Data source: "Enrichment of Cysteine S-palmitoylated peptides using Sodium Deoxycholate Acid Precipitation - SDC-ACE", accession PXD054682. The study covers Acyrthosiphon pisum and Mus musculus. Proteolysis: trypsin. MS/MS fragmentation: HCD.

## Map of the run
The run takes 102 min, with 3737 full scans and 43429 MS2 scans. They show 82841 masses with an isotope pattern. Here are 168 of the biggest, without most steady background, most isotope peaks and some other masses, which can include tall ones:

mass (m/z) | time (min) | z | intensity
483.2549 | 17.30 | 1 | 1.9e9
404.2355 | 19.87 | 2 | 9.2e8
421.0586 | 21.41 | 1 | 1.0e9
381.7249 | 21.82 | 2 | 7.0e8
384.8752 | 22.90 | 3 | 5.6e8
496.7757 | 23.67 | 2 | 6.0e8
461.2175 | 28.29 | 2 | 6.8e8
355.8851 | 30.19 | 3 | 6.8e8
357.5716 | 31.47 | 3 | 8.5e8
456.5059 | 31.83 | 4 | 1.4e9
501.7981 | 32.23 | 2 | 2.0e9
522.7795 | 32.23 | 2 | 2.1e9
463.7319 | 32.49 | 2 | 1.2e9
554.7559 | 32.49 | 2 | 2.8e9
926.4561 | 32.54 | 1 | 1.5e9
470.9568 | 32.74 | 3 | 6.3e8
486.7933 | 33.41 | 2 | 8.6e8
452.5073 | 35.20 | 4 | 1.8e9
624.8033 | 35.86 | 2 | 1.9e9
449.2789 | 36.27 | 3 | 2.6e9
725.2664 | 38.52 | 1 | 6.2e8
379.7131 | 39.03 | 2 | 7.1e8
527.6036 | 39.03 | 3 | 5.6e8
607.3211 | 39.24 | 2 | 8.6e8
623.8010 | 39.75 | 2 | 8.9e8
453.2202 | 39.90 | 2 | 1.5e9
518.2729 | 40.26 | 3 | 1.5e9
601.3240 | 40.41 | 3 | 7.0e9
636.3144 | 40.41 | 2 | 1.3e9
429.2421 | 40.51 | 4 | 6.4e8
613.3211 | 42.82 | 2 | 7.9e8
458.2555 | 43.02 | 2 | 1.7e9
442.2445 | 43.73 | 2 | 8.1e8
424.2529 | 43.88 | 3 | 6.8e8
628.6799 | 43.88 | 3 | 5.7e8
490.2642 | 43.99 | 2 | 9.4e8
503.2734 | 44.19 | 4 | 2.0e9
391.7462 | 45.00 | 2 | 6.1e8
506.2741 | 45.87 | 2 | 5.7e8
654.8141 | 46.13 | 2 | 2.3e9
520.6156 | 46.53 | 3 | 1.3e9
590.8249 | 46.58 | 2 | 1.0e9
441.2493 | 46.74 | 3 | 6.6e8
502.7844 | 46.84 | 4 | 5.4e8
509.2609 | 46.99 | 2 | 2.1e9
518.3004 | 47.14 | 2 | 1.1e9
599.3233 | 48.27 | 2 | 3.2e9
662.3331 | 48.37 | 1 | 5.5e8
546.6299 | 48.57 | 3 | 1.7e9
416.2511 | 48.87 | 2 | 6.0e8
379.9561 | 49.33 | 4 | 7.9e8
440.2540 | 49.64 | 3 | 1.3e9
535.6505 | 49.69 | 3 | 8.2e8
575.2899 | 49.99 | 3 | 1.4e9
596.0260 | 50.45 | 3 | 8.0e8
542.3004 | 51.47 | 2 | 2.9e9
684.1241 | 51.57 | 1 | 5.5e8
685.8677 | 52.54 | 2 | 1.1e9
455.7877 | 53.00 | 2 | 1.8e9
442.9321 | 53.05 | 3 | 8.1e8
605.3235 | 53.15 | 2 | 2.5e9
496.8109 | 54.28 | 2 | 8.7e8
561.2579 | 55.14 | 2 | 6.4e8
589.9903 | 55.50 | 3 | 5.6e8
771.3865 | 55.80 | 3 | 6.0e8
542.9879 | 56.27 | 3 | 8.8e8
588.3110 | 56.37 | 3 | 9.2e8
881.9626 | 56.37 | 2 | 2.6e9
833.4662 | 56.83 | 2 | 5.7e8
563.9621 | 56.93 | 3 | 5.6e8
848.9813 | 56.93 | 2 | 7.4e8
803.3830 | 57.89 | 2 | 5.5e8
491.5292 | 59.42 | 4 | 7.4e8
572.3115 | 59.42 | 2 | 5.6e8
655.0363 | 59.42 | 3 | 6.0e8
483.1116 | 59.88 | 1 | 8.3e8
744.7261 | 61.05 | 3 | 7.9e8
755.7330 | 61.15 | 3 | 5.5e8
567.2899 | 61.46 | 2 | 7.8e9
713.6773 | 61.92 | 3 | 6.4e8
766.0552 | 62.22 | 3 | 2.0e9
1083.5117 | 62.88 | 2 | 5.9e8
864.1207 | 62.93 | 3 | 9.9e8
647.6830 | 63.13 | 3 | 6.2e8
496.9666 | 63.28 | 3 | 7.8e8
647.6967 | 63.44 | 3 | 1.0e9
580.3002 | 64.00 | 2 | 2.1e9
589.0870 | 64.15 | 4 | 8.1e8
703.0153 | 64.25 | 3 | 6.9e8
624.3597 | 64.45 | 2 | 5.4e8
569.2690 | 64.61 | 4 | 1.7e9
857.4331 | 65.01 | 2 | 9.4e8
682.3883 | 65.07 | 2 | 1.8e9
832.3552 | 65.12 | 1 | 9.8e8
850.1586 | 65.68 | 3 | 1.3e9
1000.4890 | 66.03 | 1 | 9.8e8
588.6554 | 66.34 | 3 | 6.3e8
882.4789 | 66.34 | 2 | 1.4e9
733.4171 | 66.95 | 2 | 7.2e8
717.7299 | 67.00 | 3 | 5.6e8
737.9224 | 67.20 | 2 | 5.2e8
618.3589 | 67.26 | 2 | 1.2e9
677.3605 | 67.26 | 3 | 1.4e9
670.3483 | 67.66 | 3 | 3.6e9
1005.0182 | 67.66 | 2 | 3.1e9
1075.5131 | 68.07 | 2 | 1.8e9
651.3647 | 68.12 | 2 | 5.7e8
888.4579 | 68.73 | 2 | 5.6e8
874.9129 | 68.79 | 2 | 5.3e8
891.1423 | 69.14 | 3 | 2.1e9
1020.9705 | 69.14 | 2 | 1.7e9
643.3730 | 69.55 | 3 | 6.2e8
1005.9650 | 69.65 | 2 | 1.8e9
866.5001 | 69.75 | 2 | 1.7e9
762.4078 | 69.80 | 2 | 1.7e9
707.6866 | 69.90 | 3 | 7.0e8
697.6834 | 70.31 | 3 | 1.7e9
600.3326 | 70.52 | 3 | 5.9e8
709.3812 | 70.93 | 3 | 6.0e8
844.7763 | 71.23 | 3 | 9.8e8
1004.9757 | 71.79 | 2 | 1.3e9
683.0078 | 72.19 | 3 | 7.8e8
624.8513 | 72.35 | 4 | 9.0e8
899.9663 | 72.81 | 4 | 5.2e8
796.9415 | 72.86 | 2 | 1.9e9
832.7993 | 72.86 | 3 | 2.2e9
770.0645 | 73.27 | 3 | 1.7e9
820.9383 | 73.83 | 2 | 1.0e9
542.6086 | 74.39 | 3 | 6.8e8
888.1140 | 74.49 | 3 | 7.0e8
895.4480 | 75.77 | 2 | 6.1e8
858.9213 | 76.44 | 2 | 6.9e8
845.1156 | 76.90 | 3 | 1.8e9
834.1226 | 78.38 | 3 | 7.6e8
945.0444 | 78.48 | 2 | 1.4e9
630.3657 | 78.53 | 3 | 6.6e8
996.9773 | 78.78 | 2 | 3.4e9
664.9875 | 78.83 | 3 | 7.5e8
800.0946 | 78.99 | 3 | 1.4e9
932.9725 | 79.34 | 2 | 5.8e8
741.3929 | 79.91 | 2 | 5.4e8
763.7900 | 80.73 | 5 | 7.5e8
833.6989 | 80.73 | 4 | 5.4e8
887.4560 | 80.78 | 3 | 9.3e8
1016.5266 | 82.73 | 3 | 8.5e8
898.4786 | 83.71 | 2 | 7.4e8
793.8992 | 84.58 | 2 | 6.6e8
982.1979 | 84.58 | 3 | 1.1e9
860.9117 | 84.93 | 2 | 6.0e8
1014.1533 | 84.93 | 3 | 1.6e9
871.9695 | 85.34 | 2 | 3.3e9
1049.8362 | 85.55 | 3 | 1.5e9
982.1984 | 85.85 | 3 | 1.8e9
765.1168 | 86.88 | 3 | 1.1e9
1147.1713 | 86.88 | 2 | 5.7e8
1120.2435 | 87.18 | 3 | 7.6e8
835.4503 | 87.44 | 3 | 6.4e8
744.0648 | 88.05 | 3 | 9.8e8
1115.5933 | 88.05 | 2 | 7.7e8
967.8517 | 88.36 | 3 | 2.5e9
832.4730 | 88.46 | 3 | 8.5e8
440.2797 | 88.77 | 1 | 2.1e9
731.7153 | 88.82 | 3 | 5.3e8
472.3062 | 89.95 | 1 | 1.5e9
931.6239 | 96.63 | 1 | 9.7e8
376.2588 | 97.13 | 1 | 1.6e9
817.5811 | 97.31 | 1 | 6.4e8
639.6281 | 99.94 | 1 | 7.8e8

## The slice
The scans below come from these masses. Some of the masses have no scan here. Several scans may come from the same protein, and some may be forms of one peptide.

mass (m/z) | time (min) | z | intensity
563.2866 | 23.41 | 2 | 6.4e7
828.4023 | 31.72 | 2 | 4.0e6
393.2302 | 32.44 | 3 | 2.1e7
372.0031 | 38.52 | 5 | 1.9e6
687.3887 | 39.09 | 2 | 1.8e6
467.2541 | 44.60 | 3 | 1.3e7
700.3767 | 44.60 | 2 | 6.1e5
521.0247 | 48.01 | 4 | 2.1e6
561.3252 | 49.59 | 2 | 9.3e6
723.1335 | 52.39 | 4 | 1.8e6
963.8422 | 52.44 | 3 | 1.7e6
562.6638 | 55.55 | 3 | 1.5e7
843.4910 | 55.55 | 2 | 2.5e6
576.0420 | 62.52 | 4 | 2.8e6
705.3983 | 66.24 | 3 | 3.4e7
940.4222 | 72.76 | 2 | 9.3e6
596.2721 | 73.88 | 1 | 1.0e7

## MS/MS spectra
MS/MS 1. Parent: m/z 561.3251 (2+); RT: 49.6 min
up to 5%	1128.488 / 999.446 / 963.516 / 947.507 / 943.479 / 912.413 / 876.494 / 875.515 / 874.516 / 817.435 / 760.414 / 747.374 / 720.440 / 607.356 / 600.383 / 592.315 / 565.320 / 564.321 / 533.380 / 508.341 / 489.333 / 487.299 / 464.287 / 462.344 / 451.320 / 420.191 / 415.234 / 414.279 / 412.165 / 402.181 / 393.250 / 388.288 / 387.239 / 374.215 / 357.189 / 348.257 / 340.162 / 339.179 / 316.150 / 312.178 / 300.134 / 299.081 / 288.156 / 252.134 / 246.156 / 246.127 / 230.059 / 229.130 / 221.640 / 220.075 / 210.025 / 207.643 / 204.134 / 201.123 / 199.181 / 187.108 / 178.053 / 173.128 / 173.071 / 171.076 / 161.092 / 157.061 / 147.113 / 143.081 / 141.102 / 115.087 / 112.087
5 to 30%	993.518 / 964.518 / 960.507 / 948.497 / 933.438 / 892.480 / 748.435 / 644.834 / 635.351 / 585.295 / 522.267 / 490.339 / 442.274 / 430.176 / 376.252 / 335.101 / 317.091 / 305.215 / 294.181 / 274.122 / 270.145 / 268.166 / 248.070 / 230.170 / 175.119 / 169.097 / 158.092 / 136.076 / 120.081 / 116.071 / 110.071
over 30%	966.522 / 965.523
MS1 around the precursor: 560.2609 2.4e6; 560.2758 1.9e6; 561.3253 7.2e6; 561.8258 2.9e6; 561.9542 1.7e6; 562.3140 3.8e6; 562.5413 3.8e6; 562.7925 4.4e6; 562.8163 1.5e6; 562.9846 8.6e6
Assigned peaks: y1+ +R at 175.12 | y2+ +A at 246.16 | y3+ +Q at 374.22 | y4+ +I at 487.30 | y5+ +L at 600.38 | y6+ +C(+57.02) at 760.41 | b2+ +(+304.21)-GC(+57.02) at 522.27 | b3+ +L at 635.35 | b4+ +I at 748.44 | b5+ +Q at 876.49 | y1-NH3+ at 158.09 | y2-NH3+ at 229.13 | y3-NH3+ at 357.19 | a3+ at 607.36 | a4+ at 720.44 | immonium R-NH3 at 112.09 | whole tag at 305.22
Possible sequences:
1) (+304.21)-GC(+57.02)LIQAR (good, 90%)
From: Isoform 2 of C2 domain-containing protein 5 (C2cd5, Q7TPS5-2) (or a close relative)

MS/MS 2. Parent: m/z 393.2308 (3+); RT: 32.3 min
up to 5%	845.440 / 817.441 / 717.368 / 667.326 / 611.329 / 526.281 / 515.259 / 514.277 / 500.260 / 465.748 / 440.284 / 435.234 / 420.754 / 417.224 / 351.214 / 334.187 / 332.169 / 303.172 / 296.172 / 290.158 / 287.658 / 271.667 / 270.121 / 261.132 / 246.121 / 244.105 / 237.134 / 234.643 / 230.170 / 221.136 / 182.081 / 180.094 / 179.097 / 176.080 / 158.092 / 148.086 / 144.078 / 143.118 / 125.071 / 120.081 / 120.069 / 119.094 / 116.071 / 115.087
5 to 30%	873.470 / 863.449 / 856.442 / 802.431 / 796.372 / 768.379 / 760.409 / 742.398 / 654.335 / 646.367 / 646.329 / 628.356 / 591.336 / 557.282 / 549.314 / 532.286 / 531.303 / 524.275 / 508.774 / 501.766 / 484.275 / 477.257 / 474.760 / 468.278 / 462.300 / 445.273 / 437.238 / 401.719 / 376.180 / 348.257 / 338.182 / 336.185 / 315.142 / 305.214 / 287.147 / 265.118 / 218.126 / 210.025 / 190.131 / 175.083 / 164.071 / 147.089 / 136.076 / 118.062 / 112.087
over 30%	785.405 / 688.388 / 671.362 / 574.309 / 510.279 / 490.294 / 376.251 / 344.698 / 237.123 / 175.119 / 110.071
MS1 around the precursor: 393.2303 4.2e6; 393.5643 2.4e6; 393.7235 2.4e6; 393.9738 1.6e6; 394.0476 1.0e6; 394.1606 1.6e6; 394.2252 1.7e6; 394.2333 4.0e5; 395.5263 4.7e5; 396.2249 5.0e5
Assigned peaks: y1+ +R at 175.12 | y2+ +Y at 338.18 | y4+ +PR at 591.34 | y4++ at 296.17 | y5+ +P at 688.39 | y5++ at 344.70 | y6+ +N at 802.43 | y6++ at 401.72 | b1+ +(+304.21)-A at 376.25 | b2+ +N at 490.29 | b5++ +PPR at 420.75 | y1-NH3+ at 158.09 | y3-NH3+ at 477.26 | y4-NH3+ at 574.31 | y4-NH3++ at 287.66 | y5-NH3+ at 671.36 | y5-NH3++ at 336.19 | y6-NH3+ at 785.41 | a1+ at 348.26 | a2+ at 462.30 | internal PPR at 351.21 | internal PRY at 417.22 | internal PPRY at 514.28 | immonium R-NH3 at 112.09 | immonium Y at 136.08 | whole tag at 305.21
Possible sequences:
1) (+304.21)-ANPPRYR (good, 95%)
From: Tricarboxylate transport protein, mitochondrial (Slc25a1, Q8JZU2)

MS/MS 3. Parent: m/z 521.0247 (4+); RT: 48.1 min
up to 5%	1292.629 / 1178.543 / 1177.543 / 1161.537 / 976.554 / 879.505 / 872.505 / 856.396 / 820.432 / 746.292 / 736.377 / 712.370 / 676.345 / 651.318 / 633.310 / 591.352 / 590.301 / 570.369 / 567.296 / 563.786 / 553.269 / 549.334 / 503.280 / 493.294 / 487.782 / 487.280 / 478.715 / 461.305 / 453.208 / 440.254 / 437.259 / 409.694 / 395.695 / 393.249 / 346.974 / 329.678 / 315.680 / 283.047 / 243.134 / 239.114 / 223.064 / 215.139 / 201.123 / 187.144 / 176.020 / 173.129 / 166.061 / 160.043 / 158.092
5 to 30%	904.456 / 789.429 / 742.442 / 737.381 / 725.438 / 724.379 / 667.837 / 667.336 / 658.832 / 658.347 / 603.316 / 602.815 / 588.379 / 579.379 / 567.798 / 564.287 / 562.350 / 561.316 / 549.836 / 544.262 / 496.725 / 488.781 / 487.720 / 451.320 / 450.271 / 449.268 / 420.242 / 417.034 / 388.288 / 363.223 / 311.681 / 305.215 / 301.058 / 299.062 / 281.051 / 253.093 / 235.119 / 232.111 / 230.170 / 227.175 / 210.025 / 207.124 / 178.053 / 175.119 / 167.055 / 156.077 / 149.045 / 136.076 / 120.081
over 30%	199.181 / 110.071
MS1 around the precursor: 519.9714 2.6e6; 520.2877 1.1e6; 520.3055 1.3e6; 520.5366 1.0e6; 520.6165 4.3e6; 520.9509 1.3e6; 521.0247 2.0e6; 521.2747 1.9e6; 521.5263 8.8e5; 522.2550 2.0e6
Assigned peaks: y1+ +K(+304.21) at 451.32 | y2+ +Q at 579.38 | y3+ +Y at 742.44 | y4+ +H at 879.51 | y4++ at 440.25 | y5+ +P at 976.55 | y5++ at 488.78 | y9++ at 712.37 | b1+ +(+304.21)-N(+0.98) at 420.24 | b3+ +TH at 658.35 | b3++ at 329.68 | b4++ +C(+57.02) at 409.69 | b5++ +S at 453.21 | b6++ +S at 496.73 | b7++ +L at 553.27 | b11+++ at 544.26 | y2-NH3+ at 562.35 | b2-H2O+ at 503.28 | b6-H2O++ at 487.72 | a2+ at 493.29 | immonium H at 110.07 | immonium Y at 136.08 | whole tag at 305.22
Possible sequences:
1) (+304.21)-N(+0.98)THC(+57.02)SSLPHYQK(+304.21) (firm, 99%)
From: Matrin-3 (Matr3, Q8K310)

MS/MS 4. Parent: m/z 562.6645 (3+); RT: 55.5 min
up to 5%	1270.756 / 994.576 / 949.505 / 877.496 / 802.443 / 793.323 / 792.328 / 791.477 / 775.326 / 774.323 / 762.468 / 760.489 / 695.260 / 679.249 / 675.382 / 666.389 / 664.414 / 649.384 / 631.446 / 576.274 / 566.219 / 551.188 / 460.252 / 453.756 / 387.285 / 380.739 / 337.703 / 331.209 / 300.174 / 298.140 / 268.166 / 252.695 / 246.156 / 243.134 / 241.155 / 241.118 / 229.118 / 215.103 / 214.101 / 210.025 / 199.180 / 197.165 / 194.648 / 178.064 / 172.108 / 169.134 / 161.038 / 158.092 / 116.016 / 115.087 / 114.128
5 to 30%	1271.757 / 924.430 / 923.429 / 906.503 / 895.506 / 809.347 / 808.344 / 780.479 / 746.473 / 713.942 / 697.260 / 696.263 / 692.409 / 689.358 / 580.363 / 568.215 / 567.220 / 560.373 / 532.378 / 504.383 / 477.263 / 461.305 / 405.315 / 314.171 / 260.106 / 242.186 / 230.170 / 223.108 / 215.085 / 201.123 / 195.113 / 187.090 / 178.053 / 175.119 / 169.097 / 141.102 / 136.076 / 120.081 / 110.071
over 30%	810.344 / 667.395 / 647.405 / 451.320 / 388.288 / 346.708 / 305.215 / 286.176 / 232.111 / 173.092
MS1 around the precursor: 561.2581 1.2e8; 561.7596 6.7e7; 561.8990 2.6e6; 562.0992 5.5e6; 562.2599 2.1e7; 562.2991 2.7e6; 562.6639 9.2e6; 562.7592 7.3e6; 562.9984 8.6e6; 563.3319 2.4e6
Assigned peaks: y1+ +K(+304.21) at 451.32 | y2+ +E at 580.36 | y3+ +S at 667.40 | y4+ +L at 780.48 | y5+ +D at 895.51 | y6+ +V at 994.58 | y7++ +K(+304.21) at 713.94 | b2+ +C(+57.02)V at 260.11 | b3+ +K(+304.21) at 692.41 | b3++ at 346.71 | b4+ +V at 791.48 | b5+ +D at 906.50 | b5++ at 453.76 | y3-H2O+ at 649.38 | y4-H2O+ at 762.47 | y5-H2O+ at 877.50 | b3-NH3+ at 675.38 | b3-H2O++ at 337.70 | a2+ at 232.11 | a3+ at 664.41 | internal VK(+304.21)V at 631.45 | internal K(+304.21)VD at 647.41 | internal VK(+304.21)VD at 746.47 | internal K(+304.21)VDL at 760.49 | whole tag at 305.22
Possible sequences:
1) C(+57.02)VK(+304.21)VDLSEK(+304.21) (firm, 99%)
From: Matrin-3 (Matr3, Q8K310)

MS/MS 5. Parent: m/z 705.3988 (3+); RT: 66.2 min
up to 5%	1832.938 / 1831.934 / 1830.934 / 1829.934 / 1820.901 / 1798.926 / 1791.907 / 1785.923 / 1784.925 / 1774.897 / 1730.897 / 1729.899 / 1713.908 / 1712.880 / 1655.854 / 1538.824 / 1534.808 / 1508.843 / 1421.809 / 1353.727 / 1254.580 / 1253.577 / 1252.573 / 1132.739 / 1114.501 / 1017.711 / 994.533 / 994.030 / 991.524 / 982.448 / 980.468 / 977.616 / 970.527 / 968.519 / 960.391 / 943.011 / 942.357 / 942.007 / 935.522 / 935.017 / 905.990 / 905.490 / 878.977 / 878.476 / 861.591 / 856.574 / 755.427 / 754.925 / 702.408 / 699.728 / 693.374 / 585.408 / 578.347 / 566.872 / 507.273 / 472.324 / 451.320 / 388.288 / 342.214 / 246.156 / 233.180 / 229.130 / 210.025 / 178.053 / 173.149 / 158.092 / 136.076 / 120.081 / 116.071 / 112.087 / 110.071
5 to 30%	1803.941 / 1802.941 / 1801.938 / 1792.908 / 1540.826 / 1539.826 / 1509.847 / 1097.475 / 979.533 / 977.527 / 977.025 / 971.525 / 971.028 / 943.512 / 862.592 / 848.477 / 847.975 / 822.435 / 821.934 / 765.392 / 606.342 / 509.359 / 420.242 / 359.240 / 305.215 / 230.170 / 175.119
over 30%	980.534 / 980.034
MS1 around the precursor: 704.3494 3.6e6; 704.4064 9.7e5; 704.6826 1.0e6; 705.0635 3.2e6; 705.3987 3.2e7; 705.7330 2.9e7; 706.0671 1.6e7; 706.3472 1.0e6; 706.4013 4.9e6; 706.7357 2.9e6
Assigned peaks: y1+ +R at 175.12 | y2+ +A at 246.16 | y3+ +L at 359.24 | y4+ +I at 472.32 | y5+ +L at 585.41 | y6+ +K(+304.21) at 1017.71 | y6++ at 509.36 | y7+ +D at 1132.74 | y7++ at 566.87 | y9+ +C(+57.02)E at 1421.81 | y10+ +S at 1508.84 | y10++ at 754.93 | y12++ +SV at 847.98 | b1+ +(+304.21)-D at 420.24 | b2+ +S at 507.27 | b3+ +V at 606.34 | b4+ +S at 693.37 | b6+ +C(+57.02)E at 982.45 | b7+ +D at 1097.48 | b8++ +K(+304.21) at 765.39 | b9++ +L at 821.93 | b10++ +I at 878.48 | b11++ +L at 935.02 | y1-NH3+ at 158.09 | y2-NH3+ at 229.13 | y3-NH3+ at 342.21 | y9-H2O++ at 702.41 | a3+ at 578.35 | precursor-NH3+++ at 699.73 | immonium R-NH3 at 112.09 | whole tag at 305.22 | y10++ M+1 at 755.43 | b9++ M+1 at 822.44 | y12++ M+1 at 848.48 | b10++ M+1 at 878.98 | b11++ M+1 at 935.52 | y10+ M+1 at 1509.85
Possible sequences:
1) (+304.21)-DSVSC(+57.02)EDK(+304.21)LILAR (firm, 99%)
From: Dystonin (Dst, Q91ZU6)

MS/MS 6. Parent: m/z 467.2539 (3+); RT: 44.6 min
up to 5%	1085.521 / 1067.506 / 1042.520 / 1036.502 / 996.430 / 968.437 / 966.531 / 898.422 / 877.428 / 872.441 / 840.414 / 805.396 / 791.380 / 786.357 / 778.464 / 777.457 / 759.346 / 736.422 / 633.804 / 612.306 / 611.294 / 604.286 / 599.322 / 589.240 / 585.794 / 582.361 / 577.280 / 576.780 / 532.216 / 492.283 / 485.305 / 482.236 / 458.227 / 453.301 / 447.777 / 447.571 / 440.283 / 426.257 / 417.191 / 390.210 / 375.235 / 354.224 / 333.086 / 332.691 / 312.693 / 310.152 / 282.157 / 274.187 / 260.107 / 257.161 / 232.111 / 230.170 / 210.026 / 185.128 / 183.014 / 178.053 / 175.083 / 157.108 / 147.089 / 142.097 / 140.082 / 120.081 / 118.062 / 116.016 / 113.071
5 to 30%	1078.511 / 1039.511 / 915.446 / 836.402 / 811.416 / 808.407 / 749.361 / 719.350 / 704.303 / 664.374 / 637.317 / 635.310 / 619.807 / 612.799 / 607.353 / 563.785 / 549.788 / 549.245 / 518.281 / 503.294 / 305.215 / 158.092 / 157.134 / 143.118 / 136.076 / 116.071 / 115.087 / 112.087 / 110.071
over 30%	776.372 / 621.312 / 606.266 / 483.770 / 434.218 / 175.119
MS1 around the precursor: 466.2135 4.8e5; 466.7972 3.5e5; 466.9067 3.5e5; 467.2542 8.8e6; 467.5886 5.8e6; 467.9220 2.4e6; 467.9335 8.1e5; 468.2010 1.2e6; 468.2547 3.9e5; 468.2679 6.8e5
Assigned peaks: y1+ +R at 175.12 | y2+ +V at 274.19 | y3+ +C(+57.02) at 434.22 | y4+ +D at 549.25 | y5+ +G at 606.27 | y6+ +I at 719.35 | y7+ +G at 776.37 | b2++ +(+304.21)-YR at 312.69 | b5++ +GIG at 426.26 | b6+ +D at 966.53 | b6++ at 483.77 | b7++ +C(+57.02) at 563.79 | y1-H2O+ at 157.11 | y1-NH3+ at 158.09 | y2-NH3+ at 257.16 | y3-NH3+ at 417.19 | y4-NH3+ at 532.22 | y5-NH3+ at 589.24 | y7-NH3+ at 759.35 | y8-NH3+ at 915.45 | y8-NH3++ at 458.23 | b2-NH3+ at 607.35 | b3-NH3+ at 664.37 | b3-NH3++ at 332.69 | b4-NH3+ at 777.46 | a1+ at 440.28 | internal C(+57.02)V-CO at 232.11 | internal C(+57.02)V at 260.11 | internal GDC(+57.02) at 333.09 | immonium R-NH3 at 112.09 | immonium Y at 136.08 | whole tag at 305.22
Possible sequences:
1) (+304.21)-YRGIGDC(+57.02)VR (firm, 99%)
From: Tricarboxylate transport protein, mitochondrial (Slc25a1, Q8JZU2)

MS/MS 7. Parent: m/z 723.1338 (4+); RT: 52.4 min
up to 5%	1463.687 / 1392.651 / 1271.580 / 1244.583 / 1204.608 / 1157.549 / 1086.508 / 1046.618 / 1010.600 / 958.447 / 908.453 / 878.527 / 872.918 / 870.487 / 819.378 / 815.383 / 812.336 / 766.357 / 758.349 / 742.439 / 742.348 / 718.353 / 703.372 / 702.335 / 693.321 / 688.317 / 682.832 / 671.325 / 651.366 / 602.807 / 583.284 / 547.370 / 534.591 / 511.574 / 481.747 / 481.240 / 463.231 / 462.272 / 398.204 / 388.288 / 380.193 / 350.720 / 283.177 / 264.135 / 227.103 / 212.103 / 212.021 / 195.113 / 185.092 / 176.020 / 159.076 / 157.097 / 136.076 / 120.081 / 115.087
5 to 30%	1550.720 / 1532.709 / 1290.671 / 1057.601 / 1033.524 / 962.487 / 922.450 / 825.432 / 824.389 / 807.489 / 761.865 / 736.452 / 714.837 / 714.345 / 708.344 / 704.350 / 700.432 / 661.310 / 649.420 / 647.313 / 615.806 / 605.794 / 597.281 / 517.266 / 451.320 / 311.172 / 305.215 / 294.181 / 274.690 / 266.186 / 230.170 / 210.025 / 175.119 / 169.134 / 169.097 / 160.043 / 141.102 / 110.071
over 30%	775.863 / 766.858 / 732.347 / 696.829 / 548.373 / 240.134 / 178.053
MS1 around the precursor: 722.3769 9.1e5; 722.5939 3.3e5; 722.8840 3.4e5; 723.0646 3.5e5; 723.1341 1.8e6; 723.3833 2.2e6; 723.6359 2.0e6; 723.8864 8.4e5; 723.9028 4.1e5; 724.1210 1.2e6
Assigned peaks: y1+ +K(+304.21) at 451.32 | y2+ +P at 548.37 | y2++ at 274.69 | y3+ +T at 649.42 | y4+ +S at 736.45 | y5+ +A at 807.49 | y6+ +A at 878.53 | y8+ +PA at 1046.62 | b4+ at 651.37 | b6+ +SS at 825.43 | b7+ +H at 962.49 | b7++ at 481.75 | b8+ +A at 1033.52 | b8++ at 517.27 | b9++ +C(+57.02) at 597.28 | b10++ +Q at 661.31 | b11+ +A at 1392.65 | b11++ at 696.83 | b12+ +A at 1463.69 | b12++ at 732.35 | b13+ +S at 1550.72 | b13++ at 775.86 | b14++ +P at 824.39 | b15++ +P at 872.92 | b16++ +V at 922.45 | b11-NH3++ at 688.32 | b13-H2O+ at 1532.71 | b13-H2O++ at 766.86 | b14-H2O++ at 815.38 | internal PA-CO at 141.10 | internal SP-CO at 157.10 | internal SA at 159.08 | internal PA at 169.10 | internal SP at 185.09 | internal PP at 195.11 | internal PAA at 240.13 | internal PPV at 294.18 | internal PAAA at 311.17 | internal PAAAS at 398.20 | internal PPVPA at 462.27 | immonium H at 110.07 | whole tag at 305.22
Possible sequences:
1) (+304.21)-STSASSHAC(+57.02)QAASPPVPAAASTPK(+304.21) (firm, 99%)
From: Dystonin (Dst, Q91ZU6)

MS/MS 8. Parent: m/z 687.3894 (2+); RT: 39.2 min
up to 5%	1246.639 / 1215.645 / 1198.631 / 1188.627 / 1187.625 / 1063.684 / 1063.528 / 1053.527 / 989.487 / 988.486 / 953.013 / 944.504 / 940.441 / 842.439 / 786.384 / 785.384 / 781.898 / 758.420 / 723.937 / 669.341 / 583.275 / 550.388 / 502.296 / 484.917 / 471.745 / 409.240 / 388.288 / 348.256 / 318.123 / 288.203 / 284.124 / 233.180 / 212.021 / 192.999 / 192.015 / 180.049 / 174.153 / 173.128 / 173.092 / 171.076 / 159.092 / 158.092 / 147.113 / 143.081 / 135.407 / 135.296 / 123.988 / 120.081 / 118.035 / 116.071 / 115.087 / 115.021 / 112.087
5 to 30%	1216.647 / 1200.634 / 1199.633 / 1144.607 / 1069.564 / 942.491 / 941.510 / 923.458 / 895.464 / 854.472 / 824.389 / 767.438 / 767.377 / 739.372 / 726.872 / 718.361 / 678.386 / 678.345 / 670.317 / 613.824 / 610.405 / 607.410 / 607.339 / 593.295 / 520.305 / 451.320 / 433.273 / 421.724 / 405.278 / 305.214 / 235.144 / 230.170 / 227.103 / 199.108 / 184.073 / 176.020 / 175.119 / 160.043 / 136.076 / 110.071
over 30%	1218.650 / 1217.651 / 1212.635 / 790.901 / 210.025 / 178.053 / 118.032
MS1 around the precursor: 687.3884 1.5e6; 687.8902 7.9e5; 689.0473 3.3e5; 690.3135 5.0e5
Assigned peaks: y1+ +K(+304.21) at 451.32 | y2+ +V at 550.39 | y3+ +G at 607.41 | y4+ +C(+57.02) at 767.44 | y5+ +S at 854.47 | y6+ +S at 941.51 | b1+ +(+304.21)-Q at 433.27 | b2+ +S at 520.31 | b3+ +S at 607.34 | b5+ +C(+57.02)G at 824.39 | b6+ +V at 923.46 | b2-H2O+ at 502.30 | a1+ at 405.28 | a6+ at 895.46 | precursor-H2O++ at 678.39 | whole tag at 305.21
Possible sequences:
1) (+304.21)-QSSC(+57.02)GVK(+304.21) (firm, 99%)
From: Isoform 2 of C2 domain-containing protein 5 (C2cd5, Q7TPS5-2) (or a close relative)

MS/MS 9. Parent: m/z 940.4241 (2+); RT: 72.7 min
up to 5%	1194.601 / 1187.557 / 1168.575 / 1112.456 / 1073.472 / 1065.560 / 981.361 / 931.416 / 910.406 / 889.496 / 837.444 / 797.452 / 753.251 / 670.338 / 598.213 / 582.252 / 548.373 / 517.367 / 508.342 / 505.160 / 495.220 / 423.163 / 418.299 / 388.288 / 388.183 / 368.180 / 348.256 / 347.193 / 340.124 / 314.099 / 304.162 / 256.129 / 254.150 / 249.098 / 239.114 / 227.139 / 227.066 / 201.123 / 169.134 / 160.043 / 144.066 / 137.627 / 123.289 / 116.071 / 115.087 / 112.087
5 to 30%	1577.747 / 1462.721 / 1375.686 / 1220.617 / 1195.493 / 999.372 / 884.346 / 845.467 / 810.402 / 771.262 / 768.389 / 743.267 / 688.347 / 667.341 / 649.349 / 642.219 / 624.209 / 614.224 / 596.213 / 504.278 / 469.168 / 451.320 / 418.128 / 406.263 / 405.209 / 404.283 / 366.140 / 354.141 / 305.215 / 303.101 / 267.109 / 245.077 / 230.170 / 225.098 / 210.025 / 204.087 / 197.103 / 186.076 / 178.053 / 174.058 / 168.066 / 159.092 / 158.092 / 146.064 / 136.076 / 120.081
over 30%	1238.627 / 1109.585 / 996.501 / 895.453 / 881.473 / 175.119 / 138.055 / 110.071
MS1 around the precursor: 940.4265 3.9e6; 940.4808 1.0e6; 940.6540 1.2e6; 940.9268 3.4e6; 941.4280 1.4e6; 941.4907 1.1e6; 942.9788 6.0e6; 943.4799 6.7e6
Assigned peaks: y1+ +R at 175.12 | y2+ +E at 304.16 | y3+ +T at 405.21 | y4+ +V at 504.28 | y5+ +Y at 667.34 | y6+ +T at 768.39 | y7+ +L at 881.47 | y8+ +D at 996.50 | y9+ +L at 1109.59 | y10+ +E at 1238.63 | y11+ +H at 1375.69 | y11++ at 688.35 | y12+ +S at 1462.72 | y13+ +D at 1577.75 | b1+ +(+42.01)-M at 174.06 | b2+ +E at 303.10 | b3+ +D at 418.13 | b4+ +S at 505.16 | b5+ +H at 642.22 | b6+ +E at 771.26 | b7+ +L at 884.35 | b8+ +D at 999.37 | b9+ +L at 1112.46 | y1-NH3+ at 158.09 | y3-NH3+ at 388.18 | y10-H2O+ at 1220.62 | b5-H2O+ at 624.21 | b6-H2O+ at 753.25 | b8-H2O+ at 981.36 | b10-H2O+ at 1195.49 | a1+ at 146.06 | a5+ at 614.22 | a6+ at 743.27 | precursor-H2O++ at 931.42 | internal SH-CO at 197.10 | internal VT at 201.12 | internal SH at 225.10 | internal ED-H2O at 227.07 | internal HE-CO at 239.11 | internal ED at 245.08 | internal HE-H2O at 249.10 | internal HE at 267.11 | internal DSH at 340.12 | internal SHE at 354.14 | internal EDSH at 469.17 | internal HELD at 495.22 | immonium H at 110.07 | immonium R-NH3 at 112.09 | immonium Y at 136.08
Possible sequences:
1) (+42.01)-MEDSHELDLTYVTER (firm, 99%)
From: Tensin-3 (Tns3, Q5SSZ5)

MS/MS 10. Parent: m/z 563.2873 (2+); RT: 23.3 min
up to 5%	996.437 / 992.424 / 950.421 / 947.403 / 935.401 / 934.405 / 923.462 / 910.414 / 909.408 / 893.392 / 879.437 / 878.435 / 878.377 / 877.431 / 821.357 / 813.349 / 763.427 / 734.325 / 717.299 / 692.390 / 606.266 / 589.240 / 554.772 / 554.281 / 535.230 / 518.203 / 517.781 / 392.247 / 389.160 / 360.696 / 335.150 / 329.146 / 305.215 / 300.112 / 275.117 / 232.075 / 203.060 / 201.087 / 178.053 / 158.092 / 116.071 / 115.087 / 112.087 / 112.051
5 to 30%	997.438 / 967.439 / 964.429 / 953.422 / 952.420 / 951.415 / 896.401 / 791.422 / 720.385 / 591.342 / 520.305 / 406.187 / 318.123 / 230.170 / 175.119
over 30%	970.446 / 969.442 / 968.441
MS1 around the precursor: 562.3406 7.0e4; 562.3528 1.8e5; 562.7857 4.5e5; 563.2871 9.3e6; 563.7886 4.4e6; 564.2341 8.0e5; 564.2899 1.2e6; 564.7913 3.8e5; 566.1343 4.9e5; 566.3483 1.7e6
Assigned peaks: y1+ +R at 175.12 | y2+ +C(+57.02) at 335.15 | y3+ +A at 406.19 | y4+ +E at 535.23 | y5+ +A at 606.27 | y6+ +Q at 734.33 | b1+ +(+304.21)-S at 392.25 | b2+ +Q at 520.31 | b3+ +A at 591.34 | b4+ +E at 720.39 | b5+ +A at 791.42 | y1-NH3+ at 158.09 | y2-NH3+ at 318.12 | y3-NH3+ at 389.16 | y4-NH3+ at 518.20 | y5-NH3+ at 589.24 | y6-NH3+ at 717.30 | a4+ at 692.39 | a5+ at 763.43 | precursor-H2O++ at 554.28 | precursor-NH3++ at 554.77 | internal QAE at 329.15 | immonium R-NH3 at 112.09 | whole tag at 305.22
Possible sequences:
1) (+304.21)-SQAEAC(+57.02)R (firm, 99%)
From: Trifunctional purine biosynthetic protein adenosine-3 (Gart, Q64737)

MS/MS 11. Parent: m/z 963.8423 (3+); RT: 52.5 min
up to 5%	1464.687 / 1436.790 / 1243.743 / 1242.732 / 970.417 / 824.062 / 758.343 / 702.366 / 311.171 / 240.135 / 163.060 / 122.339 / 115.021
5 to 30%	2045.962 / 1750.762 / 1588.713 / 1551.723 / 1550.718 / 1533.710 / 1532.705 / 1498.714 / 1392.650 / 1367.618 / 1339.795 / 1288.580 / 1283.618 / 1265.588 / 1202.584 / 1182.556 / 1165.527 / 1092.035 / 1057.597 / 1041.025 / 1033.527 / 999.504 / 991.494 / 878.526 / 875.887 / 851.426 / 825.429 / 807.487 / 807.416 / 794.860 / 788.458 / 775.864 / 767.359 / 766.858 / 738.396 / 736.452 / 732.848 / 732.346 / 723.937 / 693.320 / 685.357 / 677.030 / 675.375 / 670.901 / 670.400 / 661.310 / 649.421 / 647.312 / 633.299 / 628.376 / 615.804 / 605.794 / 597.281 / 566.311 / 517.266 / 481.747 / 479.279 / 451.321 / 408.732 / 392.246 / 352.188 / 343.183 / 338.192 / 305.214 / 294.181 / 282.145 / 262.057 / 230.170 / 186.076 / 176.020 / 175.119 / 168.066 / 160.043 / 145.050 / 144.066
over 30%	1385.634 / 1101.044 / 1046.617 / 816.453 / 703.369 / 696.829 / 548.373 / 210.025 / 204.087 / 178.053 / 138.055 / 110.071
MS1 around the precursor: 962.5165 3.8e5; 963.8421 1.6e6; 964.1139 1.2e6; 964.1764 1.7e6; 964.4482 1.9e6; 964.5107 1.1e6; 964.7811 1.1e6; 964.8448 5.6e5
The same neutral mass as scan 7, in a different charge state and at about the same time. Recurring here: scan 7's b13++, y1+, y2+, y3+, y4+, y5+, y6+ and y8+.
Assigned peaks: y1+ +K(+304.21) at 451.32 | y2+ +P at 548.37 | y3+ +T at 649.42 | y4+ +S at 736.45 | y5+ +A at 807.49 | y6+ +A at 878.53 | y8+ +PA at 1046.62 | y10+ +PV at 1242.73 | y11+ +P at 1339.80 | y11++ at 670.40 | b1+ +(+304.21)-S at 392.25 | b5+ at 738.40 | b6+ +S at 825.43 | b7++ +H at 481.75 | b8+ +A at 1033.53 | b8++ at 517.27 | b9++ +C(+57.02) at 597.28 | b10++ +Q at 661.31 | b11+ +A at 1392.65 | b11++ at 696.83 | b12++ +A at 732.35 | b13+ +S at 1550.72 | b13++ at 775.86 | b6-H2O+ at 807.42 | b13-H2O+ at 1532.71 | b13-H2O++ at 766.86 | internal PAA at 240.14 | internal SPP at 282.15 | internal PPV at 294.18 | internal PAAA at 311.17 | immonium H at 110.07 | whole tag at 305.21 | y11++ M+1 at 670.90 | b12++ M+1 at 732.85 | b13-H2O++ M+1 at 767.36 | y10+ M+1 at 1243.74 | b13-H2O+ M+1 at 1533.71 | b13+ M+1 at 1551.72
Possible sequences:
1) (+304.21)-STSASSHAC(+57.02)QAASPPVPAAASTPK(+304.21) (firm, 99%)
From: Dystonin (Dst, Q91ZU6)

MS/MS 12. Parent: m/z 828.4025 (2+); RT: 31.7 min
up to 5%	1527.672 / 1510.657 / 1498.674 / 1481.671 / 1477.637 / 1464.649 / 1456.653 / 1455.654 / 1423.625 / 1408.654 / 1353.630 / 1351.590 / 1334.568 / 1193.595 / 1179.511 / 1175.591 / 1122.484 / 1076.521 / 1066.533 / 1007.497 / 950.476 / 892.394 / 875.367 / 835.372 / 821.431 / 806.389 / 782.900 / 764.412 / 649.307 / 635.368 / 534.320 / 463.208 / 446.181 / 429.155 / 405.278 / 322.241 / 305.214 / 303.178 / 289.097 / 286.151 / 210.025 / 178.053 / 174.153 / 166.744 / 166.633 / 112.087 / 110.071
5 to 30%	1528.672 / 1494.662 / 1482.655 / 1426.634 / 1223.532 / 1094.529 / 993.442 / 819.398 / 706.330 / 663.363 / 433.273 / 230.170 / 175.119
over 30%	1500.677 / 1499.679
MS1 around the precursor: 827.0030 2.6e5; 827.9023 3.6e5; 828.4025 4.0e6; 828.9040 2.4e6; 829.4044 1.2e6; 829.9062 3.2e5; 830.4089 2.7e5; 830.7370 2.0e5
Assigned peaks: y1+ +R at 175.12 | y2+ +Q at 303.18 | y3+ +C(+57.02) at 463.21 | y5+ +SV at 649.31 | y6+ +G at 706.33 | y7+ +E at 835.37 | y8+ +G at 892.39 | y9+ +T at 993.44 | y10+ +E at 1122.48 | y11+ +T at 1223.53 | b1+ +(+304.21)-Q at 433.27 | b2+ +T at 534.32 | b3+ +E at 663.36 | b4+ +T at 764.41 | b5+ +G at 821.43 | b6+ +E at 950.48 | b7+ +G at 1007.50 | b8+ +S at 1094.53 | b9+ +V at 1193.60 | b10+ +C(+57.02) at 1353.63 | y2-NH3+ at 286.15 | y3-NH3+ at 446.18 | y8-NH3+ at 875.37 | b8-H2O+ at 1076.52 | b9-H2O+ at 1175.59 | b11-NH3+ at 1464.65 | a1+ at 405.28 | a3+ at 635.37 | a8+ at 1066.53 | precursor-H2O++ at 819.40 | immonium R-NH3 at 112.09 | whole tag at 305.21
Possible sequences:
1) (+304.21)-QTETGEGSVC(+57.02)QR (firm, 99%)
From: MAP kinase-activating death domain protein (Madd, Q80U28)

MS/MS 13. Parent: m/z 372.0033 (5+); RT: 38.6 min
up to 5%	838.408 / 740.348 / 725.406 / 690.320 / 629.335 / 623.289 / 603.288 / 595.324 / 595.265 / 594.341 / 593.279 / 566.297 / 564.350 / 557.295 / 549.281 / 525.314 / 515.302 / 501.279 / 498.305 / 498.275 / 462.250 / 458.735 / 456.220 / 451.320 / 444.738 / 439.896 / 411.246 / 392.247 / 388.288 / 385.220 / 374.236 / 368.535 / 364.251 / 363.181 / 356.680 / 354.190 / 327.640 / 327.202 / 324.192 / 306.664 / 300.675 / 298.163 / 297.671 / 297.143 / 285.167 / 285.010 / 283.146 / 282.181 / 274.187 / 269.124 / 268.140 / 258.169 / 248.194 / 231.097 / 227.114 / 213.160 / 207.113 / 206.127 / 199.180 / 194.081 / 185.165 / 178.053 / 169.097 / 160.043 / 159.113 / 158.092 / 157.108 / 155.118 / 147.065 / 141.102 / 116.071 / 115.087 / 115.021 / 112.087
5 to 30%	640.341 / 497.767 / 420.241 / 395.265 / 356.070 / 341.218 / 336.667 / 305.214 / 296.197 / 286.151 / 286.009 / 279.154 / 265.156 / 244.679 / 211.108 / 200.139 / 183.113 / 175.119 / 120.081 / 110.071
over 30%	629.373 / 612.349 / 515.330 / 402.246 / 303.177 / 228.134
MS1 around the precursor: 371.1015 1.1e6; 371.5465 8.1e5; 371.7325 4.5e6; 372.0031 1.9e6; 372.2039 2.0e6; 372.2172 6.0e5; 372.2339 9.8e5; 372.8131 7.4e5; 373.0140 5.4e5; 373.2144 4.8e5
Assigned peaks: y1+ +R at 175.12 | y2+ +V at 274.19 | y3+ +H at 411.25 | y3++ at 206.13 | y4+ +S at 498.28 | y5++ +N at 306.66 | y6+ +L at 725.41 | y11+++ at 439.90 | b1+ +(+304.21)-S at 392.25 | b6++ at 497.77 | b7++ +H at 566.30 | y1-H2O+ at 157.11 | y1-NH3+ at 158.09 | b7-H2O++ at 557.30 | a1+ at 364.25 | immonium H at 110.07 | immonium R-NH3 at 112.09 | immonium F at 120.08 | whole tag at 305.21
Possible sequences:
1) (+304.21)-SFSRPDHLNSHVR (good, 90%)
From: Myc-associated zinc finger protein (Maz, P56671)

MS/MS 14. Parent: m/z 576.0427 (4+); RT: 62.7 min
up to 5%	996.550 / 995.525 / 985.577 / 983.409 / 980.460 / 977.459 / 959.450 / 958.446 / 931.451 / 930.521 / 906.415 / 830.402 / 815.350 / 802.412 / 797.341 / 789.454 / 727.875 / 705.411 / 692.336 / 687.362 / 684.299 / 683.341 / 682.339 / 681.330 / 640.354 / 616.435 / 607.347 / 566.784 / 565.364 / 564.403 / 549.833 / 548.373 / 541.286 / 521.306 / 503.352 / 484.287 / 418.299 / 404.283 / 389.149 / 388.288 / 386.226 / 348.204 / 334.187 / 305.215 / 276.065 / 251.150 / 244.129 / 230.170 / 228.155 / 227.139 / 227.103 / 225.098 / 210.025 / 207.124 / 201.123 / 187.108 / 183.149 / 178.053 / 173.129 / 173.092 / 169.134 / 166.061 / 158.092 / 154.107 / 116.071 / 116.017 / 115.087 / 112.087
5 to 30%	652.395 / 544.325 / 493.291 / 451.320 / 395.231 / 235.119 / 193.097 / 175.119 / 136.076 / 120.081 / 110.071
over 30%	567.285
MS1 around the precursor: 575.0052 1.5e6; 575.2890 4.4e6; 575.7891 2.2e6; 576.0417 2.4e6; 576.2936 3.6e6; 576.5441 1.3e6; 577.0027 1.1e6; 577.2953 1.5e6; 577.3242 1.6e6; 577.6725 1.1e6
Assigned peaks: y1+ +K(+304.21) at 451.32 | y2+ +N at 565.36 | y3+ +S at 652.40 | y4+ +H at 789.45 | y4++ at 395.23 | y6+ +PV at 985.58 | y6++ at 493.29 | y7++ +L at 549.83 | y8++ +D at 607.35 | y9++ +C(+57.02) at 687.36 | b7+ at 815.35 | y4-H2O++ at 386.23 | y6-H2O++ at 484.29 | b7-H2O+ at 797.34 | a2+ at 193.10 | internal PVH at 334.19 | internal PHL at 348.20 | internal IC(+57.02)D at 389.15 | immonium H at 110.07 | immonium Y at 136.08 | whole tag at 305.22
Possible sequences:
1) GYPHLC(+57.02)SIC(+57.02)DLPVHSNK(+304.21) (firm, 99%)
From: Matrin-3 (Matr3, Q8K310)

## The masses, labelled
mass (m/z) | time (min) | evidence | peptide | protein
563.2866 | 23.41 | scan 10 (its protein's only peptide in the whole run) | (+304.21)-SQAEAC(+57.02)R | Gart (rests on one peptide)
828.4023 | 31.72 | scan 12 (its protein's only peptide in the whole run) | (+304.21)-QTETGEGSVC(+57.02)QR | Madd (rests on one peptide)
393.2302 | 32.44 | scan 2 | (+304.21)-ANPPRYR | Slc25a1
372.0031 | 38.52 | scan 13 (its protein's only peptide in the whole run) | (+304.21)-SFSRPDHLNSHVR | Maz (rests on one peptide)
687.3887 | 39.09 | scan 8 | (+304.21)-QSSC(+57.02)GVK(+304.21) | C2cd5 (or a close relative)
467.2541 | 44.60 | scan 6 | (+304.21)-YRGIGDC(+57.02)VR | Slc25a1
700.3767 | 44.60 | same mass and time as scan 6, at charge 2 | (+304.21)-YRGIGDC(+57.02)VR | Slc25a1
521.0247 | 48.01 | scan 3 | (+304.21)-N(+0.98)THC(+57.02)SSLPHYQK(+304.21) | Matr3
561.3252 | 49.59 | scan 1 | (+304.21)-GC(+57.02)LIQAR | C2cd5 (or a close relative)
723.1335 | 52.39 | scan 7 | (+304.21)-STSASSHAC(+57.02)QAASPPVPAAASTPK(+304.21) | Dst
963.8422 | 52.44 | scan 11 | (+304.21)-STSASSHAC(+57.02)QAASPPVPAAASTPK(+304.21) | Dst
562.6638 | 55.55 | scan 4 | C(+57.02)VK(+304.21)VDLSEK(+304.21) | Matr3
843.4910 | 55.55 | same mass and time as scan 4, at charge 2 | C(+57.02)VK(+304.21)VDLSEK(+304.21) | Matr3
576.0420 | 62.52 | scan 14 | GYPHLC(+57.02)SIC(+57.02)DLPVHSNK(+304.21) | Matr3
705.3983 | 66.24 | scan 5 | (+304.21)-DSVSC(+57.02)EDK(+304.21)LILAR | Dst
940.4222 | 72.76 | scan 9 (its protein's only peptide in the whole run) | (+42.01)-MEDSHELDLTYVTER | Tns3 (rests on one peptide)
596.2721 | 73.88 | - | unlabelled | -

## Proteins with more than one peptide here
- Scans 1 and 8: 2 peptides of Isoform 2 of C2 domain-containing protein 5 (C2cd5, Q7TPS5-2). These scans cover residues 139-145 and 502-508 of its 990 residues. Each could also come from a close relative.
- Scans 2 and 6: 2 peptides of Tricarboxylate transport protein, mitochondrial (Slc25a1, Q8JZU2). These scans cover residues 59-72 of its 311 residues.
- Scans 3, 4 and 14: 3 peptides of Matrin-3 (Matr3, Q8K310). These scans cover residues 288-304, 563-571 and 817-828 of its 846 residues.
- Scans 5, 7 and 11: 2 peptides of Dystonin (Dst, Q91ZU6). These scans cover residues 396-408 and 7242-7265 of its 7393 residues.